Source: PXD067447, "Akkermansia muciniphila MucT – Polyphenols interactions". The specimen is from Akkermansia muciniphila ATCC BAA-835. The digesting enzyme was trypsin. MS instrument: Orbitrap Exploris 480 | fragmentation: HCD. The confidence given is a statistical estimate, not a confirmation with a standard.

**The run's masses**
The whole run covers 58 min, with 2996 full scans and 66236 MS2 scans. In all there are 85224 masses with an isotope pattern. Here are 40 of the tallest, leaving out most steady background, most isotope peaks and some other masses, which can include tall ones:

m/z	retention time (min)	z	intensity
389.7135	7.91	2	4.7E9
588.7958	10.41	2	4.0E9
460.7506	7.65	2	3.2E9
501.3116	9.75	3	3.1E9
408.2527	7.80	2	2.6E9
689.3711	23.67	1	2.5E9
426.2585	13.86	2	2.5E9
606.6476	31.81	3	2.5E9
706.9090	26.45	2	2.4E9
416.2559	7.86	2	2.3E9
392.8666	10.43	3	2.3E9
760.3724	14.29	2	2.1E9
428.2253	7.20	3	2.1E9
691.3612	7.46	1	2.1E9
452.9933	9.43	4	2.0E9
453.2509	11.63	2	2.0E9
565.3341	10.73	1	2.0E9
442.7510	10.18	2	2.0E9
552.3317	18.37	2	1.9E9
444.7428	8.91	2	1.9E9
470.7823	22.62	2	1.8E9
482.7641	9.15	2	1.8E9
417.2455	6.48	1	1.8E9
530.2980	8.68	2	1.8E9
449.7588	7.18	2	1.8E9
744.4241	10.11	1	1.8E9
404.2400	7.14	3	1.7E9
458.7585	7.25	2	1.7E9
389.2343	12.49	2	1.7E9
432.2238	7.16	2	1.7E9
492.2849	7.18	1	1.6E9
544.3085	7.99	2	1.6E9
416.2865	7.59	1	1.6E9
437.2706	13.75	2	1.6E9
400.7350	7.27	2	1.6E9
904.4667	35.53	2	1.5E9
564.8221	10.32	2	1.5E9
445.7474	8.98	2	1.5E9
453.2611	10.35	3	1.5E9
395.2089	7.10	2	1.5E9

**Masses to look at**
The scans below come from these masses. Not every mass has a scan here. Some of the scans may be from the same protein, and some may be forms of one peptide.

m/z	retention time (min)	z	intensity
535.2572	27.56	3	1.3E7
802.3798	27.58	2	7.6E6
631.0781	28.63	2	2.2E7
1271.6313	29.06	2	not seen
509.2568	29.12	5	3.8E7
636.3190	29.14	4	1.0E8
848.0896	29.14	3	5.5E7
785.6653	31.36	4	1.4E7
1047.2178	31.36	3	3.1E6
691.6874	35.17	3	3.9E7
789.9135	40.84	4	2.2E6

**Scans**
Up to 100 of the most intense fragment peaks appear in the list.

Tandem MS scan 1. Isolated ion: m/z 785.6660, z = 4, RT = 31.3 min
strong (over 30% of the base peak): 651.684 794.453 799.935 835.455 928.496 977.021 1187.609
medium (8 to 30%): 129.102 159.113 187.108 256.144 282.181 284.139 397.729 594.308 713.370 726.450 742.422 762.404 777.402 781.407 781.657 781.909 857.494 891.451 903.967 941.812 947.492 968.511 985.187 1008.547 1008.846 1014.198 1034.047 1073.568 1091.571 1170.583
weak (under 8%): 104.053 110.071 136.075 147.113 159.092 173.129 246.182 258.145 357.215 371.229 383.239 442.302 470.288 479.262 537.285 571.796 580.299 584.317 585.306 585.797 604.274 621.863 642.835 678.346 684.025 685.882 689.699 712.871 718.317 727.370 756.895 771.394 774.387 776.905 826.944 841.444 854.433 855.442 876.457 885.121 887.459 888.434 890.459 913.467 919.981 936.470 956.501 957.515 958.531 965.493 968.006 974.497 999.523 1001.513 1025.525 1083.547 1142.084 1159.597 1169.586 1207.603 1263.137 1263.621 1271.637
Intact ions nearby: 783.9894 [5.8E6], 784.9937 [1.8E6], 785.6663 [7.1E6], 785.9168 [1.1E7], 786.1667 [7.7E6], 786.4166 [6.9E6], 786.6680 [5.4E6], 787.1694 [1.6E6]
Call: VSLGLKQMTDNPWADIERKYPINSHVK (99%)
Peak annotations: 835.455 (y(14) 2+); 977.021 (y(16) 2+); 651.684 (y(16) 3+); 928.496 (y(15) 2+); 799.935 (y(13) 2+); 794.453 (y(7)); 1187.609 (b(11)); 129.102 (y(1)-H2O); 781.657 (p-NH3 4+ isotope); 187.108 (b(2)); 1073.568 (b(10)); 1014.198 (y(26) 3+); 159.113 (a(2)); 742.422 (y(12) 2+); 781.909 (p-NH3 4+ 2nd isotope); 781.407 (p-NH3 4+); 1034.047 (y(17) 2+); 985.187 (y(25) 3+); 1091.571 (y(18) 2+); 947.492 (y(24) 3+); 594.308 (b(11) 2+); 857.494 (b(8)); 397.729 (y(7) 2+); 282.181 (b(3)-H2O); 256.144 (internal PW-CO); 726.450 (b(7)); 1170.583 (b(11)-NH3); 284.139 (internal PW); 968.511 (y(16)-NH3 2+); 1142.084 (y(19) 2+); 1207.603 (y(20) 2+); 585.797 (b(11)-NH3 2+); 958.531 (b(9)); 537.285 (b(10) 2+); 919.981 (y(15)-NH3 2+); 584.317 (y(5)); 957.515 (y(8)); 642.835 (b(12) 2+); 147.113 (y(1)); 1271.637 (y(21) 2+); 136.075 (imm Y); 357.215 (b(4)); 246.182 (y(2)); 1083.547 (b(19)-NH3 2+); 685.882 (y(11) 2+); 371.229 (internal SLGL); 689.699 (y(17) 3+); 110.071 (imm H); 159.092 (imm W); 479.262 (y(8) 2+); 968.006 (y(16)-H2O 2+); 585.306 (b(11)-H2O 2+); 1025.525 (y(17)-NH3 2+); 826.944 (y(14)-NH3 2+); 1169.586 (b(11)-H2O); 771.394 (b(14) 2+); 258.145 (internal SLG); 104.053 (imm M); 727.370 (b(13)-NH3 2+); 965.493 (b(25) 3+); 383.239 (y(3))

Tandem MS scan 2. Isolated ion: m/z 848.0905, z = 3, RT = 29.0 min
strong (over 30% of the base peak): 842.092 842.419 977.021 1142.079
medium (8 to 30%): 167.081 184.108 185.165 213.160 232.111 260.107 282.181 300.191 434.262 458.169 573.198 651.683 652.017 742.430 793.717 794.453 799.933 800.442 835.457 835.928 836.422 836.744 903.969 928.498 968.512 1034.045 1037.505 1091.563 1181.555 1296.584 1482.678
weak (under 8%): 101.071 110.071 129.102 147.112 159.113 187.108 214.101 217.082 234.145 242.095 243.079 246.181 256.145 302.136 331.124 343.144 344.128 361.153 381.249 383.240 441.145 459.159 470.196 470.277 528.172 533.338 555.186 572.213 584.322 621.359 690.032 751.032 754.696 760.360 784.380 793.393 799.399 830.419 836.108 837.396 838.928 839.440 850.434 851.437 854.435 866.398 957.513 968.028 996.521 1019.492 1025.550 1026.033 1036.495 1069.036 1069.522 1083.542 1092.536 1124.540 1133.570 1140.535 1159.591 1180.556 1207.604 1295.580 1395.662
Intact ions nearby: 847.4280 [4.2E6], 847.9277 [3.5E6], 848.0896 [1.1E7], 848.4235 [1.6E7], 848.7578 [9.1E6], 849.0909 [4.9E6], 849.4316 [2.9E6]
Relative to scan 1, this peptide measures about 597.39 Da lighter. Shared peaks include scan 1's y(13) 2+, y(14) 2+, y(15) 2+, y(16) 2+, y(17) 2+, y(18) 2+, y(19) 2+ and y(20) 2+. Shifted by that mass: scan 1's b(8) to 260.107 (b(2) here), b(9) to 361.153 (b(3) here).
Call: QMTDNPWADIERKYPINSHVK (99%)
Peak annotations: 842.419 (p-NH3 3+); 977.021 (y(16) 2+); 842.092 (p-H2O 3+); 1142.079 (y(19) 2+); 794.453 (y(7)); 1034.045 (y(17) 2+); 835.457 (y(14) 2+); 1091.563 (y(18) 2+); 232.111 (a(2)); 928.498 (y(15) 2+); 742.430 (y(12) 2+); 260.107 (b(2)); 458.169 (b(4)-H2O); 800.442 (y(13) 2+ isotope); 799.933 (y(13) 2+); 573.198 (b(5)-NH3); 968.512 (y(16)-NH3 2+); 331.124 (internal TDN); 129.102 (y(1)-H2O); 242.095 (b(2)-H2O); 101.071 (a(1)); 1133.570 (y(19)-NH3 2+); 1207.604 (y(20) 2+); 459.159 (b(4)-NH3); 344.128 (b(3)-NH3); 957.513 (y(8)); 147.112 (y(1)); 572.213 (b(5)-H2O); 968.028 (y(16)-H2O 2+); 246.181 (y(2)); 621.359 (y(10) 2+); 243.079 (b(2)-NH3); 784.380 (b(13)-H2O 2+); 866.398 (b(14)-NH3 2+); 1140.535 (b(19)-NH3 2+); 584.322 (y(5)); 110.071 (imm H); 217.082 (internal TD); 361.153 (b(3)); 383.240 (y(3)); 470.277 (y(4)); 343.144 (b(3)-H2O)
Probably co-isolated: VLSVDGSGEDAMVSLSK, 2+, precursor 847.42. Ions: 213.160 (b(2)); 234.145 (y(2)); 300.191 (b(3)); 434.262 (y(4)); 850.434 (y(8)); 1036.495 (y(10)); 1180.556 (y(12)); 1295.580 (y(13))

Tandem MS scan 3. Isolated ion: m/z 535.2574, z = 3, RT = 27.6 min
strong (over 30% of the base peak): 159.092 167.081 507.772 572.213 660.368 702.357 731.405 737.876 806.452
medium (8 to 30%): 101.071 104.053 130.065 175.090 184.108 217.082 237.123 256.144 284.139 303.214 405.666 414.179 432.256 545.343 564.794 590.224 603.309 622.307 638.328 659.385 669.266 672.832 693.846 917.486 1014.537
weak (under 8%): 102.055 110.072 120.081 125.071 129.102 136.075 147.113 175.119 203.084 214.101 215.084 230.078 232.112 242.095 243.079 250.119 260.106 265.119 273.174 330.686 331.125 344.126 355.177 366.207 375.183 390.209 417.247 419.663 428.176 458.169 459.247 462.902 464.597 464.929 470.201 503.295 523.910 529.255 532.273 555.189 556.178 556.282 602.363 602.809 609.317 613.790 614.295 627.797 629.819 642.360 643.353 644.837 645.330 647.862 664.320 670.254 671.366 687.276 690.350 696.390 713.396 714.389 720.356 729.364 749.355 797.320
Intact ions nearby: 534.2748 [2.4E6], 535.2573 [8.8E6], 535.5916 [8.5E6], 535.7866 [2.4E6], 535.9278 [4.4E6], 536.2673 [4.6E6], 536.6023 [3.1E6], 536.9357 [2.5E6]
Compared with scan 2, the neutral mass is about 938.50 Da lighter. Shared peaks include scan 2's b(2) and y(1). Moved by the same mass, divided by the ion's charge: that scan's y(12) 2+ to 273.174 (y(4) 2+ here), y(13) 2+ to 330.686 (y(5) 2+ here), y(14) 2+ to 366.207 (y(6) 2+ here), y(15) 2+ to 459.247 (y(7) 2+ here), y(16) 2+ to 507.772 (y(8) 2+ here).
Call: QMTDNPWADIERK (99%)
Peak annotations: 731.405 (y(6)); 572.213 (b(5)-H2O); 507.772 (y(8) 2+); 660.368 (y(5)); 159.092 (imm W); 545.343 (y(4)); 917.486 (y(7)); 104.053 (imm M); 672.832 (y(11) 2+); 1014.537 (y(8)); 284.139 (internal PW); 256.144 (internal PW-CO); 564.794 (y(9) 2+); 590.224 (b(5)); 432.256 (y(3)); 101.071 (a(1)); 622.307 (y(10) 2+); 217.082 (internal TD); 303.214 (y(2)); 669.266 (b(6)-H2O); 458.169 (b(4)-H2O); 670.254 (b(6)-NH3); 129.102 (y(1)-H2O); 529.255 (p-H2O 3+); 331.125 (internal TDN); 232.112 (a(2)); 366.207 (y(6) 2+); 344.126 (b(3)-NH3); 664.320 (y(11)-NH3 2+); 243.079 (b(2)-NH3); 713.396 (y(6)-H2O); 687.276 (b(6)); 459.247 (y(7) 2+); 470.201 (internal PWAD); 273.174 (y(4) 2+); 556.282 (y(9)-NH3 2+); 330.686 (y(5) 2+); 242.095 (b(2)-H2O); 147.113 (y(1)); 642.360 (y(5)-H2O); 230.078 (internal DN); 428.176 (internal TDNP); 260.106 (b(2)); 614.295 (y(10)-NH3 2+ isotope); 613.790 (y(10)-NH3 2+); 355.177 (internal PWA); 102.055 (imm E)

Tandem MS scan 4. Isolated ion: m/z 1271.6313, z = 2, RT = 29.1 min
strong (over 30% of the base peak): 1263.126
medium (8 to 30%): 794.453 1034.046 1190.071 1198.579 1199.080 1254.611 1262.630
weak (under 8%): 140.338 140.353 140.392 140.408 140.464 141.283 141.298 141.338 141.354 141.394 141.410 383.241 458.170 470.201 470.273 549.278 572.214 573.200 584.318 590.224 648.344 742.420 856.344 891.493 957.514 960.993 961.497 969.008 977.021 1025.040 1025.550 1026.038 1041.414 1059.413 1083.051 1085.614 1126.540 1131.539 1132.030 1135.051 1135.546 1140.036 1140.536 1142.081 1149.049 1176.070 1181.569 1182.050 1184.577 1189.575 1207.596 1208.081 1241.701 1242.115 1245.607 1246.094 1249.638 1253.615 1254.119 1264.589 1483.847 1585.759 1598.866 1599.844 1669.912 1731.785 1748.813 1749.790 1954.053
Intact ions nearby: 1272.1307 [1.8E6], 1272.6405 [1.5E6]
Same neutral mass as scan 2, in a different charge state and at about the same time. Shared peaks include that scan's y(5), y(7), y(8), y(12) 2+, y(16) 2+, y(17) 2+, y(19) 2+ and y(20) 2+.
Call: QMTDNPWADIERKYPINSHVK (99%)
Peak annotations: 1263.126 (p-NH3 2+); 1262.630 (p-H2O 2+); 1034.046 (y(17) 2+); 1199.080 (y(20)-NH3 2+); 794.453 (y(7)); 1198.579 (b(20) 2+); 1190.071 (b(20)-NH3 2+); 977.021 (y(16) 2+); 1140.536 (b(19)-NH3 2+); 1149.049 (b(19) 2+); 1483.847 (y(12)); 584.318 (y(5)); 1207.596 (y(20) 2+); 470.273 (y(4)); 383.241 (y(3)); 1241.701 (y(10)); 957.514 (y(8)); 1142.081 (y(19) 2+); 1748.813 (b(14)); 1059.413 (b(9)); 573.200 (b(5)-NH3); 1140.036 (b(19)-H2O 2+); 1189.575 (b(20)-H2O 2+); 470.201 (internal PWAD); 590.224 (b(5)); 1731.785 (b(14)-NH3); 742.420 (y(12) 2+); 572.214 (b(5)-H2O); 549.278 (internal PINSH); 648.344 (internal PINSHV); 1025.040 (y(17)-H2O 2+); 1041.414 (b(9)-H2O); 1085.614 (y(9)); 1598.866 (y(13)); 1083.051 (y(18)-NH3 2+); 458.170 (b(4)-H2O); 1669.912 (y(14)); 1585.759 (b(13)); 856.344 (b(7)-NH3)

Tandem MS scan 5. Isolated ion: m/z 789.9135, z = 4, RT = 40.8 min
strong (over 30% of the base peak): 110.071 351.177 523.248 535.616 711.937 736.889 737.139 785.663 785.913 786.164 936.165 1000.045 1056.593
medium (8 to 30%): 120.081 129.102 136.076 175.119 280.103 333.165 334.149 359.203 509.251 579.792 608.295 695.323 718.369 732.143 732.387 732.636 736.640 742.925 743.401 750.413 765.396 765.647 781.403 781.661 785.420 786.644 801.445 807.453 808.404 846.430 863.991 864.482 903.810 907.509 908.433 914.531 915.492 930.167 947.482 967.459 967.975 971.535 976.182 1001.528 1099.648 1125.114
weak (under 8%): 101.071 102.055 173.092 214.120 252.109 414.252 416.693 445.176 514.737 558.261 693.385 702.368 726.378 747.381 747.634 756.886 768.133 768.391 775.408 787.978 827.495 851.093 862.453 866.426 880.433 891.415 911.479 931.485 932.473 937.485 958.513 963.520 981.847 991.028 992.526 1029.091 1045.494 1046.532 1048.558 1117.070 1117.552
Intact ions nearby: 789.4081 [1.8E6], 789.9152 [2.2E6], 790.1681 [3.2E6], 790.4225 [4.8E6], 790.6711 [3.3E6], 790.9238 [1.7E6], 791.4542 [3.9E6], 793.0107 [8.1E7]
Call: VNHPSEMLHIGQSLEVVILEVDREKER (90%)
Peak annotations: 1000.045 (y(17) 2+); 936.165 (y(24) 3+); 110.071 (imm H); 351.177 (b(3)); 785.913 (p-NH3 4+ isotope); 786.164 (p-NH3 4+ 2nd isotope); 736.889 (y(25) 4+ isotope); 1056.593 (y(18) 2+); 523.248 (b(9) 2+); 785.663 (p-NH3 4+); 737.139 (y(25) 4+ 2nd isotope); 907.509 (y(15) 2+); 736.640 (y(25) 4+); 908.433 (b(8)); 1125.114 (y(19) 2+); 971.535 (y(16) 2+); 695.323 (internal PSEMLH); 175.119 (y(1)); 359.203 (y(5) 2+); 807.453 (y(13) 2+); 750.413 (y(19) 3+); 863.991 (y(14) 2+); 334.149 (b(3)-NH3); 903.810 (y(23) 3+); 333.165 (b(3)-H2O); 579.792 (b(10) 2+); 608.295 (b(11) 2+); 742.925 (y(12) 2+); 785.420 (p-H2O 4+); 514.737 (b(9)-NH3 2+); 981.847 (y(25) 3+); 101.071 (imm Q); 252.109 (internal NH); 558.261 (internal PSEML); 414.252 (y(3)-H2O); 880.433 (a(8)); 931.485 (y(7)); 992.526 (b(18) 2+); 891.415 (b(8)-NH3); 693.385 (y(11) 2+); 1045.494 (b(9)); 214.120 (b(2)); 991.028 (y(17)-H2O 2+); 102.055 (imm E); 445.176 (internal PSEM)

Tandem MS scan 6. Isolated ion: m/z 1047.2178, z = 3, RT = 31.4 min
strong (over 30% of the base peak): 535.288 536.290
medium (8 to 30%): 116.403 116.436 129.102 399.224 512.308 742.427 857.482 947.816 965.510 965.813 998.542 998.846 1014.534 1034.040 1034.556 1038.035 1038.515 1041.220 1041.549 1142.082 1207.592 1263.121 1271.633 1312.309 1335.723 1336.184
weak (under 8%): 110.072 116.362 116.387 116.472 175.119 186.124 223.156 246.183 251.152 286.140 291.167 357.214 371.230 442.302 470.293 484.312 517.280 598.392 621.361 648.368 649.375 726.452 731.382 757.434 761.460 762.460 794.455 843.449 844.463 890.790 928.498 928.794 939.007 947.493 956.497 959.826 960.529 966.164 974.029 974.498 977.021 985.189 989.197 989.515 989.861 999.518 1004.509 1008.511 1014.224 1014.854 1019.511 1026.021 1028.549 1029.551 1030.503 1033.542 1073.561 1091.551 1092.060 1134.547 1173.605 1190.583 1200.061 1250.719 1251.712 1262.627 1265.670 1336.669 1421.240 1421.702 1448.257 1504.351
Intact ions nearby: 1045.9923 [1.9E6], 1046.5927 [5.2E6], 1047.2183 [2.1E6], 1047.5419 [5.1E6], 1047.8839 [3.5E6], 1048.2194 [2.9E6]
The same neutral mass as scan 1, in a different charge state and at about the same time. Recurring here: that scan's y(16) 2+, y(17) 2+, y(18) 2+, y(19) 2+, y(20) 2+, y(21) 2+, y(24) 3+ and y(25) 3+.
Call: VSLGLKQMTDNPWADIERKYPINSHVK (99%)
Peak annotations: 1041.549 (p-NH3 3+); 1271.633 (y(21) 2+); 1034.040 (y(17) 2+); 1207.592 (y(20) 2+); 1041.220 (p-H2O 3+); 129.102 (y(1)-H2O); 1263.121 (y(21)-NH3 2+); 1142.082 (y(19) 2+); 857.482 (b(8)); 742.427 (y(12) 2+); 1073.561 (b(10)); 726.452 (b(7)); 985.189 (y(25) 3+); 371.230 (internal SLGL); 357.214 (b(4)); 794.455 (y(7)); 1092.060 (b(19) 2+); 470.293 (b(5)); 442.302 (a(5)); 977.021 (y(16) 2+); 947.493 (y(24) 3+); 1173.605 (b(20) 2+); 1262.627 (y(21)-H2O 2+); 1091.551 (y(18) 2+); 598.392 (b(6)); 621.361 (y(10) 2+); 110.072 (imm H); 928.498 (y(15) 2+); 1019.511 (b(18)-NH3 2+); 246.183 (y(2))

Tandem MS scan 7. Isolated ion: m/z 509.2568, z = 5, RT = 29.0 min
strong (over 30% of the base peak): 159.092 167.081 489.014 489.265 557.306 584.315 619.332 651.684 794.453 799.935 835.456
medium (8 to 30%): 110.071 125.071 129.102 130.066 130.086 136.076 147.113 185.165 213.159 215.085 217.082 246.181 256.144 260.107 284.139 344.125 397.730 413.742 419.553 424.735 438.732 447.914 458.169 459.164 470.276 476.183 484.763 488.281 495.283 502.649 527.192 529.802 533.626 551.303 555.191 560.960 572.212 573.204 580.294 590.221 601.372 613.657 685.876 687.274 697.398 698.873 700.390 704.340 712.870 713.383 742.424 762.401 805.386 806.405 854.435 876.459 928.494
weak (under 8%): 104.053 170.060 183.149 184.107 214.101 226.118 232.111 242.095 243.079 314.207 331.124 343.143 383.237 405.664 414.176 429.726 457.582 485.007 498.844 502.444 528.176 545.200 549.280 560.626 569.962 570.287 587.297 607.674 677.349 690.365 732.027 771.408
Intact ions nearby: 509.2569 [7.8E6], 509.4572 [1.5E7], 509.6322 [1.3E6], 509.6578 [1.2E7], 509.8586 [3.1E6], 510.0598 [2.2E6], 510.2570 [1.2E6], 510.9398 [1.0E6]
Same neutral mass as scan 4, in a different charge state and at about the same time. The peaks in common include scan 4's b(5), y(3), y(4), y(5), y(7) and y(12) 2+.
Call: QMTDNPWADIERKYPINSHVK (99%)
Peak annotations: 557.306 (y(14) 3+); 159.092 (imm W); 651.684 (y(16) 3+); 835.456 (y(14) 2+); 584.315 (y(5)); 619.332 (y(15) 3+); 794.453 (y(7)); 799.935 (y(13) 2+); 458.169 (b(4)-H2O); 397.730 (y(7) 2+); 533.626 (y(13) 3+); 147.113 (y(1)); 129.102 (y(1)-H2O); 590.221 (b(5)); 136.076 (imm Y); 572.212 (b(5)-H2O); 495.283 (y(12) 3+); 256.144 (internal PW-CO); 928.494 (y(15) 2+); 284.139 (internal PW); 742.424 (y(12) 2+); 130.086 (y(1)-NH3); 573.204 (b(5)-NH3); 476.183 (b(4)); 470.276 (y(4)); 217.082 (internal TD); 110.071 (imm H); 260.107 (b(2)); 246.181 (y(2)); 687.274 (b(6)); 697.398 (y(6)); 344.125 (b(3)-NH3); 685.876 (y(11) 2+); 331.124 (internal TDN); 243.079 (b(2)-NH3); 104.053 (imm M); 242.095 (b(2)-H2O); 343.143 (b(3)-H2O); 549.280 (internal PINSH); 232.111 (a(2)); 383.237 (y(3))

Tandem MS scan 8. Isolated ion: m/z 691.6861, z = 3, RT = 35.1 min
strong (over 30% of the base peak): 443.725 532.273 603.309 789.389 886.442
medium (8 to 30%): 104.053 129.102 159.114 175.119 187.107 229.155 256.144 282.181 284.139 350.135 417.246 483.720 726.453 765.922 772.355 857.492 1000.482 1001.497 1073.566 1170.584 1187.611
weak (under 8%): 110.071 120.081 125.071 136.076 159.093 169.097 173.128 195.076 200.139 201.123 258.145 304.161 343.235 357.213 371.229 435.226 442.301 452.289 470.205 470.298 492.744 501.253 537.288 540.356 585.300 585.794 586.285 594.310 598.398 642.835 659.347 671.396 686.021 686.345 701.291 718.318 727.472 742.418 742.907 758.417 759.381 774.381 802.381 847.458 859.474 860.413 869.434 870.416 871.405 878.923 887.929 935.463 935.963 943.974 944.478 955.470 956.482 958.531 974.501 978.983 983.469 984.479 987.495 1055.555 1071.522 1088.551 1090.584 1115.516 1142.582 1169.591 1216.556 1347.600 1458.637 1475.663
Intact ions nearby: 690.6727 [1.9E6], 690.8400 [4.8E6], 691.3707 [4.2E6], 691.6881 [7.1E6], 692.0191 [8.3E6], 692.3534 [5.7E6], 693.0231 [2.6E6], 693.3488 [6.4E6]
Compared with scan 6, this peptide measures about 1066.60 Da lighter. The peaks in common include scan 6's b(4), b(5), b(6), b(7), b(8) and b(10). Shifted by that mass, divided by the ion's charge: scan 6's y(16) 2+ to 443.725 (y(7) 2+ here).
Call: VSLGLKQMTDNPWADIER (99%)
Peak annotations: 603.309 (y(5)); 886.442 (y(7)); 443.725 (y(7) 2+); 789.389 (y(6)); 532.273 (y(4)); 1187.611 (b(11)); 417.246 (y(3)); 187.107 (b(2)); 175.119 (y(1)); 1073.566 (b(10)); 256.144 (internal PW-CO); 159.114 (a(2)); 284.139 (internal PW); 726.453 (b(7)); 1000.482 (y(8)); 282.181 (b(3)-H2O); 104.053 (imm M); 857.492 (b(8)); 1170.584 (b(11)-NH3); 1115.516 (y(9)); 944.478 (y(16) 2+ isotope); 987.495 (y(17) 2+); 304.161 (y(2)); 159.093 (imm W); 357.213 (b(4)); 594.310 (b(11) 2+); 802.381 (y(13) 2+); 642.835 (b(12) 2+); 470.298 (b(5)); 586.285 (y(5)-NH3); 173.128 (internal SL-CO); 1216.556 (y(10)); 258.145 (internal SLG); 958.531 (b(9)); 371.229 (internal SLGL); 943.974 (y(16) 2+); 1347.600 (y(11)); 978.983 (y(17)-NH3 2+); 442.301 (a(5)); 201.123 (internal SL); 935.963 (y(16)-NH3 2+ isotope); 878.923 (y(15)-NH3 2+); 1169.591 (b(11)-H2O); 598.398 (b(6)); 470.205 (internal PWAD); 1475.663 (y(12)); 585.300 (y(5)-H2O); 585.794 (b(11)-NH3 2+); 935.463 (y(16)-NH3 2+); 1055.555 (b(10)-H2O); 452.289 (b(5)-H2O); 537.288 (b(10) 2+); 169.097 (b(2)-H2O); 1458.637 (y(12)-NH3)

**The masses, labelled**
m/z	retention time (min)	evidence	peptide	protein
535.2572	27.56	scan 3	QMTDNPWADIERK	30S ribosomal protein S1 (B2UME1)
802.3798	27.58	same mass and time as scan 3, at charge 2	QMTDNPWADIERK	30S ribosomal protein S1 (B2UME1)
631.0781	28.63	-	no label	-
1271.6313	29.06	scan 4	QMTDNPWADIERKYPINSHVK	30S ribosomal protein S1 (B2UME1)
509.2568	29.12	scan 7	QMTDNPWADIERKYPINSHVK	30S ribosomal protein S1 (B2UME1)
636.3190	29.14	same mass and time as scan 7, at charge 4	QMTDNPWADIERKYPINSHVK	30S ribosomal protein S1 (B2UME1)
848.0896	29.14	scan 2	QMTDNPWADIERKYPINSHVK	30S ribosomal protein S1 (B2UME1)
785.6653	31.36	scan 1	VSLGLKQMTDNPWADIERKYPINSHVK	30S ribosomal protein S1 (B2UME1)
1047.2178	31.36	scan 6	VSLGLKQMTDNPWADIERKYPINSHVK	30S ribosomal protein S1 (B2UME1)
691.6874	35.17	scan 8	VSLGLKQMTDNPWADIER	30S ribosomal protein S1 (B2UME1)
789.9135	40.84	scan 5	VNHPSEMLHIGQSLEVVILEVDREKER	30S ribosomal protein S1 (B2UME1)

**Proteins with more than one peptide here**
- Scans 1, 2, 3, 4, 5, 6, 7 and 8: 5 peptides of 30S ribosomal protein S1 (Amuc_0247, B2UME1). These scans cover residues 222-275 of its 562 residues.